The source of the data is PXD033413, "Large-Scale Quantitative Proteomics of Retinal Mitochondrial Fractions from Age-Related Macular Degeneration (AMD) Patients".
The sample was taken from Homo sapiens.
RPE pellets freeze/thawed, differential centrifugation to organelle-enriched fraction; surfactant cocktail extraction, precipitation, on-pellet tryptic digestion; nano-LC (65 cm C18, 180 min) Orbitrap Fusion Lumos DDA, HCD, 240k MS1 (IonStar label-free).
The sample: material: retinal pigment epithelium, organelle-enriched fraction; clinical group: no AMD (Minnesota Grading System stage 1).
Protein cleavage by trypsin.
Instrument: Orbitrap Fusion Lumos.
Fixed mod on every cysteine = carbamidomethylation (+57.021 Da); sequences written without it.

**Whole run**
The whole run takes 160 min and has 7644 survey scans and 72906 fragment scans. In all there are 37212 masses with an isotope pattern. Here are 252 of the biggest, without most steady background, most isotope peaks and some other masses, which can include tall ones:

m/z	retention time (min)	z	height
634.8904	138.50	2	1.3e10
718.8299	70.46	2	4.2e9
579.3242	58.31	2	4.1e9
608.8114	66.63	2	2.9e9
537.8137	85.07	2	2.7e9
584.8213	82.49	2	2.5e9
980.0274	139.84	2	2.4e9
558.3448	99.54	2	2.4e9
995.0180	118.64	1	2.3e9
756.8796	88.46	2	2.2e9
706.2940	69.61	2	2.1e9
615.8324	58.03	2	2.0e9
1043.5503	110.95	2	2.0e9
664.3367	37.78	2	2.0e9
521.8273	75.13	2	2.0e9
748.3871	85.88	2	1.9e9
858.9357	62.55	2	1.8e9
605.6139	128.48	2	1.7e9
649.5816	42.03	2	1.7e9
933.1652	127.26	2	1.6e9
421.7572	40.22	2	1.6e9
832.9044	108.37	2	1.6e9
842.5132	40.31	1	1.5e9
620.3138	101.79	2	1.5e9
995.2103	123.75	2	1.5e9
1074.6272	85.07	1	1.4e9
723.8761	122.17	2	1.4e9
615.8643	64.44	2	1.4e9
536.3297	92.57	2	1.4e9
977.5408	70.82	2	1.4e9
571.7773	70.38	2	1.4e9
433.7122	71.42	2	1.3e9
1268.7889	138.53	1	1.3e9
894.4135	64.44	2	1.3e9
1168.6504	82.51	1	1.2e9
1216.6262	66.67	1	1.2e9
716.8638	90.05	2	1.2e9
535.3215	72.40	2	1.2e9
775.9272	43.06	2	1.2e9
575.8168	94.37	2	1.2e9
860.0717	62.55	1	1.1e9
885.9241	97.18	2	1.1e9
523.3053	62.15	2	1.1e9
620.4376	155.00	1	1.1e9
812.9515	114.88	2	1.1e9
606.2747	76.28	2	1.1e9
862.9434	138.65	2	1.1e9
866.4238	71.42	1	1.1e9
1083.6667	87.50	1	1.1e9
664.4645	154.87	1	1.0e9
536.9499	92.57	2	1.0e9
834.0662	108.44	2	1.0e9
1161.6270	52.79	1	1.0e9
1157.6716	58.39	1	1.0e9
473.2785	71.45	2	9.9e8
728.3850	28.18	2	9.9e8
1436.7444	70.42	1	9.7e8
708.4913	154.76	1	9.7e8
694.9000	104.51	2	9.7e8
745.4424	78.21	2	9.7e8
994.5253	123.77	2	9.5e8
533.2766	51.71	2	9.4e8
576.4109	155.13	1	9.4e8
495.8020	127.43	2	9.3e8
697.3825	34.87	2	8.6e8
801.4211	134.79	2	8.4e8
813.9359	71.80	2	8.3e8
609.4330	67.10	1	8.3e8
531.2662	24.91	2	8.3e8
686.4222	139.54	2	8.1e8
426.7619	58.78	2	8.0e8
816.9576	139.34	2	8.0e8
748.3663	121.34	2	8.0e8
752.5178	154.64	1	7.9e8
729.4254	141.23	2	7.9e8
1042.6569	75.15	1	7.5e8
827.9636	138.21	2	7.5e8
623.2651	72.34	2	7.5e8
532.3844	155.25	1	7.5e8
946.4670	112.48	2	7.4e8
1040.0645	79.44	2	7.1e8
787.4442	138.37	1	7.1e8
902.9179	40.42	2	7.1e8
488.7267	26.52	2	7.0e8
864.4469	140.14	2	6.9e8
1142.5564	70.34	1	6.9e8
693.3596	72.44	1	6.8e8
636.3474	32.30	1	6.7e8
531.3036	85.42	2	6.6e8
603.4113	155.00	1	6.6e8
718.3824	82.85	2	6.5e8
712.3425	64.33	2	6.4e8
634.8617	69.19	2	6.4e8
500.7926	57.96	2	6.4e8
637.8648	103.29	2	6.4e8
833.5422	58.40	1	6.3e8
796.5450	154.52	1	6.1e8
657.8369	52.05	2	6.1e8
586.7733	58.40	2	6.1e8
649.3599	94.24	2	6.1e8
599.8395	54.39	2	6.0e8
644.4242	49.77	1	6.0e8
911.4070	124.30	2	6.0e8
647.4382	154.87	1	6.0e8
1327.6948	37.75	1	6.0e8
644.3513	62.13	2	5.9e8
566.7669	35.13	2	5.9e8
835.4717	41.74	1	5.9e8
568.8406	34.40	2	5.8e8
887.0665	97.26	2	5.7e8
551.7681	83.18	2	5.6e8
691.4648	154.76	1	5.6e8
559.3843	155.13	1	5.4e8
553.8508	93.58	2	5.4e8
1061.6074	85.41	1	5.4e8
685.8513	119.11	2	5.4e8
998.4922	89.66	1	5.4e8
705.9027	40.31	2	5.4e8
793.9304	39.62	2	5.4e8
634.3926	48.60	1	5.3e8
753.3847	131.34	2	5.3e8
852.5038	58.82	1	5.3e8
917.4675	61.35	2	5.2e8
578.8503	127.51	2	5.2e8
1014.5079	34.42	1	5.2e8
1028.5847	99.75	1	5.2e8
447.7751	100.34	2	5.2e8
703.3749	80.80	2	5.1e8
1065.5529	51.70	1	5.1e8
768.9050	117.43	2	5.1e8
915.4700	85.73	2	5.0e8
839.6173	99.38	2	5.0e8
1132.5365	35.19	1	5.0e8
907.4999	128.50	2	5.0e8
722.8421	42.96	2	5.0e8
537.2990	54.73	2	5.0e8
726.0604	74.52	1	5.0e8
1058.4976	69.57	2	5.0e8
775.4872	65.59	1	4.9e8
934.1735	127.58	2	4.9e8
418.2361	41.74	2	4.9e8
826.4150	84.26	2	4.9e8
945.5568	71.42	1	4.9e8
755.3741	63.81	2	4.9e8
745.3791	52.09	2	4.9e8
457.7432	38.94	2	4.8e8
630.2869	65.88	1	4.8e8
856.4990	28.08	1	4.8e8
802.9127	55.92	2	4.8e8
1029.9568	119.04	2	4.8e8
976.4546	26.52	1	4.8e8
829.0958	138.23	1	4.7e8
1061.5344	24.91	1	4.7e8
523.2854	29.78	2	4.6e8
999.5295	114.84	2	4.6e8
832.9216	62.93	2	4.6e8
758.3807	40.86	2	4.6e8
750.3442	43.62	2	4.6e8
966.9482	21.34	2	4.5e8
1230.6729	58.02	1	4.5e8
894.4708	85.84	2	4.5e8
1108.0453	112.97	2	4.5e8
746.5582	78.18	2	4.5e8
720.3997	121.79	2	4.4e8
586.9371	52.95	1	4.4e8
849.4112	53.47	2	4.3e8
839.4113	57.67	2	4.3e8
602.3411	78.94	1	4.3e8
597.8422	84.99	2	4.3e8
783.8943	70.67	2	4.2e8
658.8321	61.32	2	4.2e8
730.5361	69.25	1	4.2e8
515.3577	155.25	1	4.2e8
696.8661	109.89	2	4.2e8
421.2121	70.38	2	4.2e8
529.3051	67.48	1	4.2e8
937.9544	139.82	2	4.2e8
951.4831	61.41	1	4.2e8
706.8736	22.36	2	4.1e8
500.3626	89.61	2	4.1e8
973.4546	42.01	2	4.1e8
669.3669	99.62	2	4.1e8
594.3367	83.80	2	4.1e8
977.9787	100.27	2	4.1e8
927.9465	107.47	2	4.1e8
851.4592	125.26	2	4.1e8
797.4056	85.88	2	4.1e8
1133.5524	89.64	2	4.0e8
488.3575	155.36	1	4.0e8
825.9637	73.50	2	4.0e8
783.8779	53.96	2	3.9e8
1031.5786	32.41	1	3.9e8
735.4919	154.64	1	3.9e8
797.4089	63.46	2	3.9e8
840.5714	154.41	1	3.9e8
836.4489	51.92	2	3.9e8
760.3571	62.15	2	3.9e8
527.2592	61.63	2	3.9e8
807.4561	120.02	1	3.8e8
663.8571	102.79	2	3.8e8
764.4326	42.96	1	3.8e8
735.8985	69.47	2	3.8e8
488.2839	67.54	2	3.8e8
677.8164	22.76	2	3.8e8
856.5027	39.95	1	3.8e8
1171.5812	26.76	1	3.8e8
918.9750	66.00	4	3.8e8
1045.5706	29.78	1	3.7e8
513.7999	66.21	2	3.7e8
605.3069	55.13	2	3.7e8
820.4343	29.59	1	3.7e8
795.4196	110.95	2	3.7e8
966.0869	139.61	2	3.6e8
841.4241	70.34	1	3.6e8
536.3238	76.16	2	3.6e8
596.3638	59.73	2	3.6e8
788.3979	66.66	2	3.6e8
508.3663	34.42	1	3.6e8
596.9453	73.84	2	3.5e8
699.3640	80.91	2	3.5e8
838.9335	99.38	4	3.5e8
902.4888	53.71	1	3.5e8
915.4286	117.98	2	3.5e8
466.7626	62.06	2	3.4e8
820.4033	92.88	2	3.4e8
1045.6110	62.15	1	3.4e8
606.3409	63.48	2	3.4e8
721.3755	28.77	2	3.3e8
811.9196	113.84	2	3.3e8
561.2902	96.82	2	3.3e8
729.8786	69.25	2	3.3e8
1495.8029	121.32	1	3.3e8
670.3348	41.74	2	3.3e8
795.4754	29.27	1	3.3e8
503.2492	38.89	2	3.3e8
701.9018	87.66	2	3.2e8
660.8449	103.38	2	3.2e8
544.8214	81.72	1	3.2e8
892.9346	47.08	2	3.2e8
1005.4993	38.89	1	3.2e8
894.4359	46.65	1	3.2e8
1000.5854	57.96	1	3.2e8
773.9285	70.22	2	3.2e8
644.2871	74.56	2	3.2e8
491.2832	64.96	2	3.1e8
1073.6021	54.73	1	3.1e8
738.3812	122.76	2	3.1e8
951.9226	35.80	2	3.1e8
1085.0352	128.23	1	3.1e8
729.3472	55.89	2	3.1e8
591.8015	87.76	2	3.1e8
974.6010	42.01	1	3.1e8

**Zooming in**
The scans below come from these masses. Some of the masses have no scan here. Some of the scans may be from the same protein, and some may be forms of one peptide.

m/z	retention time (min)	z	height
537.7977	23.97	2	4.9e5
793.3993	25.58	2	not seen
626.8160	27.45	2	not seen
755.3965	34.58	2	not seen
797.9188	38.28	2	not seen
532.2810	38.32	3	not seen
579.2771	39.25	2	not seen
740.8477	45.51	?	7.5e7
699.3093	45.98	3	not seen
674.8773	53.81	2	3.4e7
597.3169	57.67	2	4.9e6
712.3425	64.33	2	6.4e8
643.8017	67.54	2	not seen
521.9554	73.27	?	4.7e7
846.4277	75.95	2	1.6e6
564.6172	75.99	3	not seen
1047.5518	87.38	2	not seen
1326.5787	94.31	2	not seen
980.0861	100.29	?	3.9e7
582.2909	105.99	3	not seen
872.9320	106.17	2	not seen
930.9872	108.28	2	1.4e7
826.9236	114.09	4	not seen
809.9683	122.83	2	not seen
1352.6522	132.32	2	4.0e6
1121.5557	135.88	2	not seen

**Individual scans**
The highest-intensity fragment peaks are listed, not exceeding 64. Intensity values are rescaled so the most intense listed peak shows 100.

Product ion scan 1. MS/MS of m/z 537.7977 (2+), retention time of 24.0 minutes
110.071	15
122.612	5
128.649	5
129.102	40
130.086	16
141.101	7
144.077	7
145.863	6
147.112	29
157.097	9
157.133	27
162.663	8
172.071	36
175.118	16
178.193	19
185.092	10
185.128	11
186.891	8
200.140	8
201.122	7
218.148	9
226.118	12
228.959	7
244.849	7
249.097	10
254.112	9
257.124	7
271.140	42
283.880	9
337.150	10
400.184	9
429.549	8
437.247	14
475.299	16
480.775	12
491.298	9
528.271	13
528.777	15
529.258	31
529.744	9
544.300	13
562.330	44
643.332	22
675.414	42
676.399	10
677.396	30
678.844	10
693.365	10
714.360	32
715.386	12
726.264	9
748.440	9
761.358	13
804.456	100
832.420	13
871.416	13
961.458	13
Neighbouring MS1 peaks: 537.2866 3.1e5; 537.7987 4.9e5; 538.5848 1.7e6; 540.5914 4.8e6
Likeliest peptide: NGVELSATRK
Confidence: 99%
Could also be: none
Marked peaks: {"y1": 147.112, "y4": 475.299, "y5": 562.330, "y6": 675.414, "y7": 804.456, "y9^2": 480.775, "b2": 172.071, "b3": 271.140, "b4": 400.184, "y1-H2O": 129.102, "y1-NH3": 130.086, "b3-NH3": 254.112, "a2": 144.077}

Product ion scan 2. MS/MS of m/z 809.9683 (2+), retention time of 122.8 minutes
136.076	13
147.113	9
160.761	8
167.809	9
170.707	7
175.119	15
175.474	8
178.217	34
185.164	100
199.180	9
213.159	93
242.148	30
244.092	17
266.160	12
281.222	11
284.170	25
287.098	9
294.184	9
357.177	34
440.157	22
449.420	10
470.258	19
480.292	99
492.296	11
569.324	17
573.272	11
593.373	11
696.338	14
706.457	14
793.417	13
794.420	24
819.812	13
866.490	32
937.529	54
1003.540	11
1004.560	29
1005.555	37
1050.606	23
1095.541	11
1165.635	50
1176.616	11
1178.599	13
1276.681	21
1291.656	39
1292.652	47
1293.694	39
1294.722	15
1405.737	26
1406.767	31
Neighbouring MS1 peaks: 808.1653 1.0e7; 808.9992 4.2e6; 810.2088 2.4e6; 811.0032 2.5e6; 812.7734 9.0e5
Likeliest peptide: VIIQDIACLLPVHK
Confidence: 99%
Could also be: none
Marked peaks: {"y1": 147.113, "y2": 284.170, "y4": 480.292, "y5": 593.373, "y6": 706.457, "y7": 866.490, "y8": 937.529, "y9": 1050.606, "y10": 1165.635, "y11": 1293.694, "y12": 1406.767, "b2": 213.159, "b5": 569.324, "y2-H2O": 266.160, "y11-NH3": 1276.681, "a2": 185.164, "int IQ": 242.148, "int QD": 244.092, "int IQD": 357.177, "int IIQD": 470.258}

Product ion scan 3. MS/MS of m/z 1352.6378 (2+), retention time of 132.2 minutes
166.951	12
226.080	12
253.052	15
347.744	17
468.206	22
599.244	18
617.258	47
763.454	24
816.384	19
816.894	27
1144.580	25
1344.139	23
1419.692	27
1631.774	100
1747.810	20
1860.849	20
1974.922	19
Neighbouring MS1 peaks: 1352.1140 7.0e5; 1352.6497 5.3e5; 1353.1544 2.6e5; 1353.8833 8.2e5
Likeliest peptide: no reliable match

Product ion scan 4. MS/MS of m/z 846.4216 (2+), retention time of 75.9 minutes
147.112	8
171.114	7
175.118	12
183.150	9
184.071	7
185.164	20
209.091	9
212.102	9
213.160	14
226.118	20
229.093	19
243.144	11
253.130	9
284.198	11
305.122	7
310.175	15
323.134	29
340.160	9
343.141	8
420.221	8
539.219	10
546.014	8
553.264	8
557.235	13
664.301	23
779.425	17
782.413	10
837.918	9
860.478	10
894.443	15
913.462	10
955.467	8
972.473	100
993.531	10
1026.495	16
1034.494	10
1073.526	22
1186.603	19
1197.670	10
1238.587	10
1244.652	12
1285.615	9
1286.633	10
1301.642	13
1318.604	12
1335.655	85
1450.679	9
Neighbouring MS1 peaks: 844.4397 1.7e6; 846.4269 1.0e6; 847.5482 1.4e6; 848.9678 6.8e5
Likeliest peptide: NNKPNMVDLLDQYK
Confidence: 99%
Could also be: none
Marked peaks: {"y1": 147.112, "y2": 310.175, "y4": 553.264, "y6": 779.425, "y7": 894.443, "y8": 993.531, "y10": 1238.587, "y11": 1335.655, "b2": 229.093, "b9": 1026.495, "y3-H2O": 420.221, "y11-NH3": 1318.604, "b3-NH3": 340.160, "precursor-NH3^2": 837.918, "int PNM": 343.141, "int PNMVD": 557.235}

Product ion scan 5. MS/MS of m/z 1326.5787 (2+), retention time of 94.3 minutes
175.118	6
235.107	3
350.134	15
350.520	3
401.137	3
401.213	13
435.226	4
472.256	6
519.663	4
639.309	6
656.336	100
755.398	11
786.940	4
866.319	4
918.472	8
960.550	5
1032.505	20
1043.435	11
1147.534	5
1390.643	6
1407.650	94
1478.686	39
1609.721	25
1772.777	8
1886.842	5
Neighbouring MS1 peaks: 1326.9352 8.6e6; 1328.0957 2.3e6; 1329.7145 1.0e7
Likeliest peptide: YADIESSNYMAPYDNYVPSAPER
Confidence: 99%
Could also be: none
Marked peaks: {"y1": 175.118, "y3": 401.213, "y4": 472.256, "y6": 656.336, "y7": 755.398, "y8": 918.472, "y9": 1032.505, "y10": 1147.534, "y12": 1407.650, "y13": 1478.686, "y14": 1609.721, "y15": 1772.777, "y16": 1886.842, "b2": 235.107, "b3": 350.134, "b9": 1043.435, "y6-NH3": 639.309, "y12-NH3": 1390.643}

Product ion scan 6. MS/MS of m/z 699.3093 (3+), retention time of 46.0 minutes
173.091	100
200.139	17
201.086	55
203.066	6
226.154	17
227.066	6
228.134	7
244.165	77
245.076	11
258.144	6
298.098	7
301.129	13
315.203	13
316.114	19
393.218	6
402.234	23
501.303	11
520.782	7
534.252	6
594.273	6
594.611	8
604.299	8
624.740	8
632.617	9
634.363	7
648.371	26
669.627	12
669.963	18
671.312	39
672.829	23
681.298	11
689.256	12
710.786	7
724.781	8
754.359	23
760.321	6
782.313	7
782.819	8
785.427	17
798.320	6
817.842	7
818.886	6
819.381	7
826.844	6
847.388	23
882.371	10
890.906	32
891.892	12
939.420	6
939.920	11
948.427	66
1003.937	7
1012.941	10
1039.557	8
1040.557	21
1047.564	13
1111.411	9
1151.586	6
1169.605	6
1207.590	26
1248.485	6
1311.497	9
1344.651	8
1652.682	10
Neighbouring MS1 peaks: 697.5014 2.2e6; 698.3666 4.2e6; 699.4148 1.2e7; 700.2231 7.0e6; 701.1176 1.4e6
Likeliest peptide: AEDSGEYHCVYHFVSAPK
Confidence: 99%
Could also be: none
Marked peaks: {"y2": 244.165, "y3": 315.203, "y4": 402.234, "y5": 501.303, "y6": 648.371, "y7": 785.427, "y7^2": 393.218, "y9": 1047.564, "y10": 1207.590, "y10^2": 604.299, "y11": 1344.651, "y11^2": 672.829, "y12^2": 754.359, "y13^2": 818.886, "y14^2": 847.388, "y15^2": 890.906, "y15^3": 594.273, "y16^2": 948.427, "y16^3": 632.617, "y17^2": 1012.941, "b2": 201.086, "b3": 316.114, "b11": 1311.497, "b12^2": 724.781, "b13^2": 798.320, "y2-H2O": 226.154, "y16-H2O^2": 939.420, "y17-H2O^2": 1003.937, "a2": 173.091, "int DS": 203.066, "int ED-H2O": 227.066, "int ED": 245.076, "int VSA": 258.144, "int HC": 298.098, "int YH": 301.129, "y15^3 13C": 594.611, "y13^2 13C": 819.381, "y16-H2O^2 13C": 939.920}

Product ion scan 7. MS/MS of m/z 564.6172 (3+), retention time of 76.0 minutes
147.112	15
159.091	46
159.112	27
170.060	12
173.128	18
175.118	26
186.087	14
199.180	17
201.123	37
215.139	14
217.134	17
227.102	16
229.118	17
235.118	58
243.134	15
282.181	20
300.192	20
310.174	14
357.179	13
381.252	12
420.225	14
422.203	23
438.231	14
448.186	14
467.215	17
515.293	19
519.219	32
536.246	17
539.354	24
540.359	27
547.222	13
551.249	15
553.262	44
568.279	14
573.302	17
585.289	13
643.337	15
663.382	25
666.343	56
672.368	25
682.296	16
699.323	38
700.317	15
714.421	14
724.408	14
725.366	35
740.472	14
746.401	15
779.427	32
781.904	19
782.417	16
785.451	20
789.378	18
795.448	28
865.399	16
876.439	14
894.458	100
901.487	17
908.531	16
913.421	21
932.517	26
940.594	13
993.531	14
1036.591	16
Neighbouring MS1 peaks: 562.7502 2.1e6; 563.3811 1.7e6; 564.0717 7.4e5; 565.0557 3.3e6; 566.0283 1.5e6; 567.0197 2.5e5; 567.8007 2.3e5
Same neutral mass as scan 4, in a different charge state and at about the same time. Shared peaks include scan 4's y1, y2, y4, y6, y7 and y8.
Likeliest peptide: NNKPNMVDLLDQYK
Confidence: 99%
Could also be: none
Marked peaks: {"y1": 147.112, "y2": 310.174, "y3": 438.231, "y4": 553.262, "y5": 666.343, "y6": 779.427, "y7": 894.458, "y8": 993.531, "b5": 568.279, "b6": 699.323, "b8": 913.421, "y3-H2O": 420.225, "y4-NH3": 536.246, "y7-H2O": 876.439, "b5-NH3": 551.249, "b6-NH3": 682.296, "int LDQ": 357.179}

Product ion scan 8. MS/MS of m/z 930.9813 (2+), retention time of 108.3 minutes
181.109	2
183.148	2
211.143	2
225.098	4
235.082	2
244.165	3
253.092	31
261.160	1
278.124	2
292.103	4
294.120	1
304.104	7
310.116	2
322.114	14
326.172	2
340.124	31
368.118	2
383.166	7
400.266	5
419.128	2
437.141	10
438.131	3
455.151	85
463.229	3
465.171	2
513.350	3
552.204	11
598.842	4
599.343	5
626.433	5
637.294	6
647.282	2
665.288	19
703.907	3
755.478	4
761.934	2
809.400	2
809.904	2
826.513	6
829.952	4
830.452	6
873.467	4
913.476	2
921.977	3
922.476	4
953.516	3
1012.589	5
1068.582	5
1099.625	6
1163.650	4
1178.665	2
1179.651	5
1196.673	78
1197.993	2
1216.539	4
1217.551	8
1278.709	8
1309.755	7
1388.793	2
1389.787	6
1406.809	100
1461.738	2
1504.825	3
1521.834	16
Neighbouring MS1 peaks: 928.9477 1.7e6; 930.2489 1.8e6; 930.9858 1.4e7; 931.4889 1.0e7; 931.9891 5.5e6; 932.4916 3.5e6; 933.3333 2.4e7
Likeliest peptide: DSHDPLPSWAELLRPK
Confidence: 99%
Could also be: none
Marked peaks: {"y2": 244.165, "y3": 400.266, "y4": 513.350, "y5": 626.433, "y6": 755.478, "y7": 826.513, "y8": 1012.589, "y9": 1099.625, "y10": 1196.673, "y10^2": 598.842, "y11": 1309.755, "y12": 1406.809, "y12^2": 703.907, "y13": 1521.834, "y14^2": 829.952, "y15^2": 873.467, "b3": 340.124, "b4": 455.151, "b5": 552.204, "b6": 665.288, "b14^2": 809.400, "y10-H2O": 1178.665, "y10-NH3": 1179.651, "y12-H2O": 1388.793, "y12-NH3": 1389.787, "y13-NH3": 1504.825, "b3-H2O": 322.114, "b4-H2O": 437.141, "b6-H2O": 647.282, "a6": 637.294, "precursor-H2O^2": 921.977, "precursor-NH3^2": 922.476, "int PL-CO": 183.148, "int PL": 211.143, "int SH": 225.098, "int HD": 253.092, "int DPL": 326.172, "int HDPL": 463.229, "y10^2 13C": 599.343, "b14^2 13C": 809.904, "y14^2 13C": 830.452}

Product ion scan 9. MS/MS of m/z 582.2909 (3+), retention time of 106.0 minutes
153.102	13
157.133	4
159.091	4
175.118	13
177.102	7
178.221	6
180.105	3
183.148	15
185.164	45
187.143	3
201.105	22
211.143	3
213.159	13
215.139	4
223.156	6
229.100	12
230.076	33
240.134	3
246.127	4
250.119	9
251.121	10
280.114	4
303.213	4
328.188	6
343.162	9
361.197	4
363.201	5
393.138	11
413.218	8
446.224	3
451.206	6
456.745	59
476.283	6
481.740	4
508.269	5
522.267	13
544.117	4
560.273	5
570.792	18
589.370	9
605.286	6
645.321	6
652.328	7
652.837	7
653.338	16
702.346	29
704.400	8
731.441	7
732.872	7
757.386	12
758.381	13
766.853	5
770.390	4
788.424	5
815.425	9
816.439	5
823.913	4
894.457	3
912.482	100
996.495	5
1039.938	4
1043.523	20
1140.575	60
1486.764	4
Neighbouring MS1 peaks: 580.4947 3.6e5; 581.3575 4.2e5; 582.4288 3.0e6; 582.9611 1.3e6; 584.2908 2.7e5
Likeliest peptide: VLDNYPMPIGHFWR
Confidence: 99%
Could also be: none
Marked peaks: {"y1": 175.118, "y2": 361.197, "y3": 508.269, "y4": 645.321, "y6": 815.425, "y7": 912.482, "y7^2": 456.745, "y8^2": 522.267, "y9": 1140.575, "y9^2": 570.792, "y10^2": 652.328, "y12^2": 766.853, "b2": 213.159, "b3": 328.188, "b5": 605.286, "b6": 702.346, "b9": 1043.523, "y3-NH3^2": 246.127, "y5-NH3^2": 343.162, "a2": 185.164, "int PI-CO": 183.148, "int PM-CO": 201.105, "int PI": 211.143, "int PM": 229.100, "int DN": 230.076, "int DNY": 393.138, "Imm-W": 159.091}

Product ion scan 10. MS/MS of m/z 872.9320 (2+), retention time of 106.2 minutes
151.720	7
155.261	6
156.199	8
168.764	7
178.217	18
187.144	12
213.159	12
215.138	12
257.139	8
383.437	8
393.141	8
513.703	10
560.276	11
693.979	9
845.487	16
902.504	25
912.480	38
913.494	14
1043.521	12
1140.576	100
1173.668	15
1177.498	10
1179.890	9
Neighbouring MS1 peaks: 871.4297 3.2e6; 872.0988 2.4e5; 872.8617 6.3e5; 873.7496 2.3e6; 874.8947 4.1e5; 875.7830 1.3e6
Same neutral mass as scan 9, at another charge and at about the same time. Recurring here: that scan's b2, b9, y7 and y9.
Likeliest peptide: VLDNYPMPIGHFWR
Confidence: 90%
Could also be: none
Marked peaks: {"y7": 912.480, "y9": 1140.576, "b2": 213.159, "b9": 1043.521, "int DNY": 393.141}

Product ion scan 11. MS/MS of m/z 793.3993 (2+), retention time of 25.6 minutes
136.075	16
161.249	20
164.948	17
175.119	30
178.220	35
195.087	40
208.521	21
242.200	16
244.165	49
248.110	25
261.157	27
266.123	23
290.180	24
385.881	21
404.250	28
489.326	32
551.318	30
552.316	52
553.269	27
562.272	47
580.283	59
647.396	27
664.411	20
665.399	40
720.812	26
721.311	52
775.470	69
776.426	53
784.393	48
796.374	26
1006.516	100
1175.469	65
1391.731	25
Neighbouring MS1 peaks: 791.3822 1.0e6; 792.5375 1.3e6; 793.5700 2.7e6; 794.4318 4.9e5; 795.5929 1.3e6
Likeliest peptide: HGANTVPIKDYENK
Confidence: 90%
Could also be: none
Marked peaks: {"y2": 261.157, "y4": 553.269, "y6": 796.374, "y8": 1006.516, "y12": 1391.731, "b2": 195.087, "b3": 266.123, "b6": 580.283, "b3-H2O": 248.110, "b6-H2O": 562.272, "precursor-H2O^2": 784.393, "Imm-Y": 136.075}

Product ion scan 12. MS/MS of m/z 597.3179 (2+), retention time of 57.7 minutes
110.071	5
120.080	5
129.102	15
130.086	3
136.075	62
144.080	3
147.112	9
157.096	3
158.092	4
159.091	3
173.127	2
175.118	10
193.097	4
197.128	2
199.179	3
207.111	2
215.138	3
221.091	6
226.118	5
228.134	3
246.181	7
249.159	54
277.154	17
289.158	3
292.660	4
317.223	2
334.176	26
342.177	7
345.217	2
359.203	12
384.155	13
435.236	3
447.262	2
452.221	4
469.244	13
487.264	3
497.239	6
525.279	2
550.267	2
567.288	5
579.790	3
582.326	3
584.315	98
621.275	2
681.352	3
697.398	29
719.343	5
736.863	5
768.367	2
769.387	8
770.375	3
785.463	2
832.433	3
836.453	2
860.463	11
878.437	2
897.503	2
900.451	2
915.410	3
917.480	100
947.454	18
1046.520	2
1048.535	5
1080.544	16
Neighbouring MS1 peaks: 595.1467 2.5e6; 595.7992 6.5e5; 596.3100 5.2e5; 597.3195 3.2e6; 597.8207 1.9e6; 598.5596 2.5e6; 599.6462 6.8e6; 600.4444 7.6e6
Likeliest peptide: LYGYLPQPSR
Confidence: 99%
Could also be: none
Marked peaks: {"y1": 175.118, "y3": 359.203, "y4": 487.264, "y5": 584.315, "y5^2": 292.660, "y6": 697.398, "y7": 860.463, "y8": 917.480, "y9": 1080.544, "b2": 277.154, "b3": 334.176, "b4": 497.239, "y1-NH3": 158.092, "y3-NH3": 342.177, "y5-NH3": 567.288, "y8-NH3": 900.451, "a2": 249.159, "a4": 469.244, "int YG-CO": 193.097, "int YG": 221.091, "int PQ": 226.118, "int YGY": 384.155, "Imm-Y": 136.075}

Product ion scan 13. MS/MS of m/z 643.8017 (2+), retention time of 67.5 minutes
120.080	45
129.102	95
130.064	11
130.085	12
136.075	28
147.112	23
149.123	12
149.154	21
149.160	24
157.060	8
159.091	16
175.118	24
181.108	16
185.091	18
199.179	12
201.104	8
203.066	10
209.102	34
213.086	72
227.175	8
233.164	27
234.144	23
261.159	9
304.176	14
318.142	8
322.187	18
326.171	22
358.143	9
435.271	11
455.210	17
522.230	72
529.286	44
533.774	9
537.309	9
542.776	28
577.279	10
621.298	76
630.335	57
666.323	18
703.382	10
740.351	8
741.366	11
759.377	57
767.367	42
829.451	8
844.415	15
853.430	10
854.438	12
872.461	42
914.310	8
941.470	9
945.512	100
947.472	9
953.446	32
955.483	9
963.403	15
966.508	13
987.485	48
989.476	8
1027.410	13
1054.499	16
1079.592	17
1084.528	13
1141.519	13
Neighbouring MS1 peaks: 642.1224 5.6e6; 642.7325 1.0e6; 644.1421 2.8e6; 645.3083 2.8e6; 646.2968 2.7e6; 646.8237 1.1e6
Likeliest peptide: SDPDLETPWAR
Confidence: 99%
Could also be: none
Marked peaks: {"y1": 175.118, "y4": 529.286, "y5": 630.335, "y6": 759.377, "y7": 872.461, "y8": 987.485, "y9^2": 542.776, "b2": 203.066, "y6-H2O": 741.366, "int PDL": 326.171, "int PDLE": 455.210, "Imm-W": 159.091}

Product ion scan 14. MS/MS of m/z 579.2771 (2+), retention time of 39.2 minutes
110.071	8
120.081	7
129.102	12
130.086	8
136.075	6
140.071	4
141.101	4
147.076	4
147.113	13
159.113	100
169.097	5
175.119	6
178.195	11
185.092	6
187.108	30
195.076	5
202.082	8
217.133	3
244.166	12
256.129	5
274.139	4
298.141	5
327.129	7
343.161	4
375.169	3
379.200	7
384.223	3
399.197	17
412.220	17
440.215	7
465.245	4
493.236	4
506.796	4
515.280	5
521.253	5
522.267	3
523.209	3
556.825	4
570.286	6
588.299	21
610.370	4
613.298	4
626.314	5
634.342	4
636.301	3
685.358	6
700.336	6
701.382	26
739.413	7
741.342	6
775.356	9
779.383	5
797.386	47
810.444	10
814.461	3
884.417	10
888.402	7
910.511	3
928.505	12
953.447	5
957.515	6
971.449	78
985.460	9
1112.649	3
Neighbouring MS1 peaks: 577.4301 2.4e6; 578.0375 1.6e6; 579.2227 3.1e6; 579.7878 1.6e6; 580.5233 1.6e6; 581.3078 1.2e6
Likeliest peptide: SVSSPSSFTMK
Confidence: 99%
Could also be: none
Marked peaks: {"y1": 147.113, "y3": 379.200, "y5": 613.298, "y6": 700.336, "y7": 797.386, "y7^2": 399.197, "y8": 884.417, "y9": 971.449, "b2": 187.108, "b3": 274.139, "y1-H2O": 129.102, "y1-NH3": 130.086, "y9-H2O": 953.447, "b2-H2O": 169.097, "b3-H2O": 256.129, "b4-H2O": 343.161, "b5-H2O": 440.215, "a2": 159.113, "int SP": 185.092, "Imm-F": 120.081}

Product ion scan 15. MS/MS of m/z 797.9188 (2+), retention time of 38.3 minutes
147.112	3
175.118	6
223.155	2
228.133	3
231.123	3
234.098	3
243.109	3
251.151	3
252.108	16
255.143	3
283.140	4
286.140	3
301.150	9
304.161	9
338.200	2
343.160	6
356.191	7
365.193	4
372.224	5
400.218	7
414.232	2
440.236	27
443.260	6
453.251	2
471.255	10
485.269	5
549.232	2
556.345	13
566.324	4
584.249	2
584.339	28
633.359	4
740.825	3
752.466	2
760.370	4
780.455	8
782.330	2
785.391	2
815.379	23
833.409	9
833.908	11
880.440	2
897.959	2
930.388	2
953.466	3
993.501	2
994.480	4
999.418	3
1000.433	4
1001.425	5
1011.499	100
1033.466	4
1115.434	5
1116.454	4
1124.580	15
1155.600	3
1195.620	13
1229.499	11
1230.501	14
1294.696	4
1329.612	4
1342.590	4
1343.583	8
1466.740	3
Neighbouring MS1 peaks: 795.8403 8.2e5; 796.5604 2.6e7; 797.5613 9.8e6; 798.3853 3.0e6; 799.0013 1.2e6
Likeliest peptide: KGDVALPVPYDHQR
Confidence: 99%
Could also be: none
Marked peaks: {"y1": 175.118, "y3": 440.236, "y6": 815.379, "y8": 1011.499, "y9": 1124.580, "y10": 1195.620, "y11": 1294.696, "y13": 1466.740, "b3": 301.150, "b4": 400.218, "b5": 471.255, "b6": 584.339, "b8": 780.455, "b11": 1155.600, "y8-NH3": 994.480, "b3-H2O": 283.140, "b6-H2O": 566.324, "a4": 372.224, "a5": 443.260, "a6": 556.345, "a8": 752.466, "int DVA": 286.140, "int GDVA": 343.160}

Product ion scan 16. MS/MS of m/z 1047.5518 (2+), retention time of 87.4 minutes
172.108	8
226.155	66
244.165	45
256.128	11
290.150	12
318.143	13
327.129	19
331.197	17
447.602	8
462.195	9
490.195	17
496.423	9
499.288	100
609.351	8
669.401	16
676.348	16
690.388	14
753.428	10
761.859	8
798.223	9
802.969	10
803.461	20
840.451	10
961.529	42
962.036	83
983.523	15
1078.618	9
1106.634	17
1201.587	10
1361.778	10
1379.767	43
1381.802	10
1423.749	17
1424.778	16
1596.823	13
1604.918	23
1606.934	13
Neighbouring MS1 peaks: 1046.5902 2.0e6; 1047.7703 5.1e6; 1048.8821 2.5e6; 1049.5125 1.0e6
Likeliest peptide: GDPGYPKPISVWQGIPASPK
Confidence: 90%
Could also be: none
Marked peaks: {"y2": 244.165, "y3": 331.197, "y5": 499.288, "y9": 983.523, "y13": 1379.767, "y13^2": 690.388, "y15": 1604.918, "y15^2": 802.969, "y18^2": 961.529, "b4": 327.129, "b5": 490.195, "y2-H2O": 226.155, "a5": 462.195, "int PAS": 256.128, "int PGY": 318.143, "y18^2 13C": 962.036}

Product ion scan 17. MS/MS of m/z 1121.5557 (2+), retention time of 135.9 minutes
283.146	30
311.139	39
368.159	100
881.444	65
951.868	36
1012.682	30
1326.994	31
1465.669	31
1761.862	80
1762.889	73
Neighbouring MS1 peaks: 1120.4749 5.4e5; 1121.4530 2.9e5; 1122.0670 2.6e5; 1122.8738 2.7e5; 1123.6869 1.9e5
Likeliest peptide: FYGIPVTGVLDEETKEWMK
Confidence: 60%
Could also be: anything else (40%)
Marked peaks: {"y15": 1761.862, "y15^2": 881.444, "b2": 311.139, "b3": 368.159, "a2": 283.146}

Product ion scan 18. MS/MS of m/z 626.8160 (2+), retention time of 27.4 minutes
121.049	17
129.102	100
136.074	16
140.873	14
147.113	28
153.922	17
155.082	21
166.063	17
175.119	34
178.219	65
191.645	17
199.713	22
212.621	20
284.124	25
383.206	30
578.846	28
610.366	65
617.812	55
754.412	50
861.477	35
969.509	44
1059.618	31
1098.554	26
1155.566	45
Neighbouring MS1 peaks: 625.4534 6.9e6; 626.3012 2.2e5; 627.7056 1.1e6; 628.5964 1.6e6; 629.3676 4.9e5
Likeliest peptide: PGEGGTGSPGPALR
Confidence: 90%
Could also be: none
Marked peaks: {"y1": 175.119, "y6": 610.366, "y11": 969.509, "y12": 1098.554, "y13": 1155.566, "b2": 155.082, "b3": 284.124, "precursor-H2O^2": 617.812}

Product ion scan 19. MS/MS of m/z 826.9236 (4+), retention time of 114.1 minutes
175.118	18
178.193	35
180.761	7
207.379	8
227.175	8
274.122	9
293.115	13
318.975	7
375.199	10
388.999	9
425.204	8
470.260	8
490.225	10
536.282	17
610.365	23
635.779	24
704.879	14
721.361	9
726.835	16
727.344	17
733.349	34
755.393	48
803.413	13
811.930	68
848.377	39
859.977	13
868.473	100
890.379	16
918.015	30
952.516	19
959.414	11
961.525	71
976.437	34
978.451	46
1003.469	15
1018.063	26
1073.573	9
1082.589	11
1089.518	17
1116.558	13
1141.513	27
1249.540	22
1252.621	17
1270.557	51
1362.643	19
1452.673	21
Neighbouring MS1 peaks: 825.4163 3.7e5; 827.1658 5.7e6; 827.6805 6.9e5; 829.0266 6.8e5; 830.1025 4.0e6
Likeliest peptide: IGHLDPDTEYEISVLLTRPGEGGTGSPGPALR
Confidence: 90%
Could also be: none
Marked peaks: {"y1": 175.118, "y6": 610.365, "y14": 1252.621, "y16^2": 755.393, "y17^2": 811.930, "y18^2": 868.473, "y19^2": 918.015, "y20^2": 961.525, "y21^2": 1018.063, "y22^2": 1082.589, "b5": 536.282, "b8^2": 425.204, "b9": 978.451, "b10": 1141.513, "b11": 1270.557, "b11^2": 635.779, "y17-NH3^2": 803.413, "y20-H2O^2": 952.516, "y22-H2O^2": 1073.573, "b13-H2O": 1452.673, "b13-H2O^2": 726.835, "int LL": 227.175}

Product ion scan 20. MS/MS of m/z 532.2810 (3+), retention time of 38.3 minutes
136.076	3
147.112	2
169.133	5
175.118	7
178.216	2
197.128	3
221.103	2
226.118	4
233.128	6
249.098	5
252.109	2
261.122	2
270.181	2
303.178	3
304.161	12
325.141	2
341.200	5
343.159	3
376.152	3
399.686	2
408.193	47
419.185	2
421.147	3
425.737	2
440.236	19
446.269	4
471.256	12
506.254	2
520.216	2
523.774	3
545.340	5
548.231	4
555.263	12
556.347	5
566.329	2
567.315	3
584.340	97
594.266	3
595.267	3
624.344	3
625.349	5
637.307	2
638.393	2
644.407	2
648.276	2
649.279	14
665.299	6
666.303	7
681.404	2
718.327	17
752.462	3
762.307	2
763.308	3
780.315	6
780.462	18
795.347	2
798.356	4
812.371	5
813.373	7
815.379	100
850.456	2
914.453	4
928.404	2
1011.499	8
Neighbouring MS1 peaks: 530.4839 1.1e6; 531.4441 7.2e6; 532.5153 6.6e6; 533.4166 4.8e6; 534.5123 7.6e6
Same neutral mass as scan 15, in a different charge state and at about the same time. Shared peaks include that scan's b5, b6, b8, y1, y3, y6 and y8.
Likeliest peptide: KGDVALPVPYDHQR
Confidence: 99%
Could also be: none
Marked peaks: {"y1": 175.118, "y2": 303.178, "y3": 440.236, "y4": 555.263, "y5": 718.327, "y6": 815.379, "y6^2": 408.193, "y7": 914.453, "y8": 1011.499, "y8^2": 506.254, "b5": 471.256, "b6": 584.340, "b7^2": 341.200, "b8": 780.462, "y6-NH3": 798.356, "b6-H2O": 566.329, "b6-NH3": 567.315, "a6": 556.347, "a8": 752.462, "int PV-CO": 169.133, "int PV": 197.128, "int PY-CO": 233.128, "int PY": 261.122, "int GDVA": 343.159, "int PYD": 376.152, "Imm-Y": 136.076}
Likely co-fragmented peptide: GGHINDAFMTEDER (3+, m/z 531.23): b3 252.109, y2 304.161, y3 419.185, y4 548.231, b6 594.266, y5 649.279, b7 665.299, y6 780.315, b8 812.371

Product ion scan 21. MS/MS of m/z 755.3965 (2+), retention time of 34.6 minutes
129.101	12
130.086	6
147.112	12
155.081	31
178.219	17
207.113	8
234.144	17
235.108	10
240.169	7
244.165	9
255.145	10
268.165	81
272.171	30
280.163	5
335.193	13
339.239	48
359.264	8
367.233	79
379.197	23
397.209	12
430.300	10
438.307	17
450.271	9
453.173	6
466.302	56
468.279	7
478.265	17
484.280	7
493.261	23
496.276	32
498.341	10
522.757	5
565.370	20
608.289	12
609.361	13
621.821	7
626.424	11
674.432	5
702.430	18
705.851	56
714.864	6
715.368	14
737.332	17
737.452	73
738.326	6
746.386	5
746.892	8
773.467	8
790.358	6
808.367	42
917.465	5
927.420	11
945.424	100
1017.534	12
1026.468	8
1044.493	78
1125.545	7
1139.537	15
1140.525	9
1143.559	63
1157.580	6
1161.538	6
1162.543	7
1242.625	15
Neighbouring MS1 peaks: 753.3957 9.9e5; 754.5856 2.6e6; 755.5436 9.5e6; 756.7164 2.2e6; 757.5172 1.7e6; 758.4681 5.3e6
Likeliest peptide: PGLVVVHAEDGTTSK
Confidence: 99%
Could also be: none
Marked peaks: {"y1": 147.112, "y2": 234.144, "y3": 335.193, "y5": 493.261, "y6": 608.289, "y7": 737.332, "y8": 808.367, "y9": 945.424, "y10": 1044.493, "y10^2": 522.757, "y11": 1143.559, "y12": 1242.625, "y12^2": 621.821, "b2": 155.081, "b3": 268.165, "b4": 367.233, "b5": 466.302, "b6": 565.370, "b7": 702.430, "b8": 773.467, "b10": 1017.534, "y1-H2O": 129.101, "y1-NH3": 130.086, "y8-H2O": 790.358, "y9-H2O": 927.420, "y11-H2O": 1125.545, "b12-H2O": 1157.580, "a3": 240.169, "a4": 339.239, "a5": 438.307, "a7": 674.432, "precursor-H2O^2": 746.386, "precursor-NH3^2": 746.892, "int HAED": 453.173}

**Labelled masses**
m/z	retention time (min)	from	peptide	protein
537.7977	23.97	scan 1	NGVELSATRK	NPTN
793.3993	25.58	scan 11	HGANTVPIKDYENK	JAG1
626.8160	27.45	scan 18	PGEGGTGSPGPALR	PTPRM
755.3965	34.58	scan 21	PGLVVVHAEDGTTSK	ATP5F1D
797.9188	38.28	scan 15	KGDVALPVPYDHQR	PDGFRB
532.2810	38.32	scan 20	KGDVALPVPYDHQR	PDGFRB
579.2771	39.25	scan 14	SVSSPSSFTMK	PTPRM
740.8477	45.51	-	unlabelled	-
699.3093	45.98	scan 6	AEDSGEYHCVYHFVSAPK	NPTN
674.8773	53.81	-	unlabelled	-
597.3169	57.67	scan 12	LYGYLPQPSR	MMP15
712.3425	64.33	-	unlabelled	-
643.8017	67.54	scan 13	SDPDLETPWAR	WDR59
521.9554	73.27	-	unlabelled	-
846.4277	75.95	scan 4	NNKPNMVDLLDQYK	PTPRM
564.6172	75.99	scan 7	NNKPNMVDLLDQYK	PTPRM
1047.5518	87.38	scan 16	GDPGYPKPISVWQGIPASPK	MMP15
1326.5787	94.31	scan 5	YADIESSNYMAPYDNYVPSAPER	PDGFRB
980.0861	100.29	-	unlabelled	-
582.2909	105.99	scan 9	VLDNYPMPIGHFWR	MMP15
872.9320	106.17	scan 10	VLDNYPMPIGHFWR	MMP15
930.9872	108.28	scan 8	DSHDPLPSWAELLRPK	PBXIP1
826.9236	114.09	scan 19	IGHLDPDTEYEISVLLTRPGEGGTGSPGPALR	PTPRM
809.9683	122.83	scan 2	VIIQDIACLLPVHK	WDR59
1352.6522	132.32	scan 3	unlabelled	-
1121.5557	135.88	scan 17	FYGIPVTGVLDEETKEWMK (uncertain)	MMP15, if the peptide is right

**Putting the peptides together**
- Scans 1 and 6: 2 peptides of Neuroplastin (NPTN, Q9Y639). These scans cover residues 187-196 and 210-227 of its 398 residues.
- Scans 2 and 13: 2 peptides of GATOR2 complex protein WDR59 (WDR59, Q6PJI9). These scans cover residues 647-660 and 711-721 of its 974 residues.
- Scans 4, 7, 14, 18 and 19: 4 peptides of Receptor-type tyrosine-protein phosphatase mu (PTPRM, P28827). These scans cover residues 340-371, 818-828 and 1426-1439 of its 1452 residues.
- Scans 5, 15 and 20: 2 peptides of Platelet-derived growth factor receptor beta (PDGFRB, P09619). These scans cover residues 164-177 and 763-785 of its 1106 residues.
- Scans 9, 10, 12 and 16: 3 peptides of Matrix metalloproteinase-15 (MMP15, P51511). These scans cover residues 59-68, 400-413 and 496-515 of its 669 residues. Scan 17 may belong here too.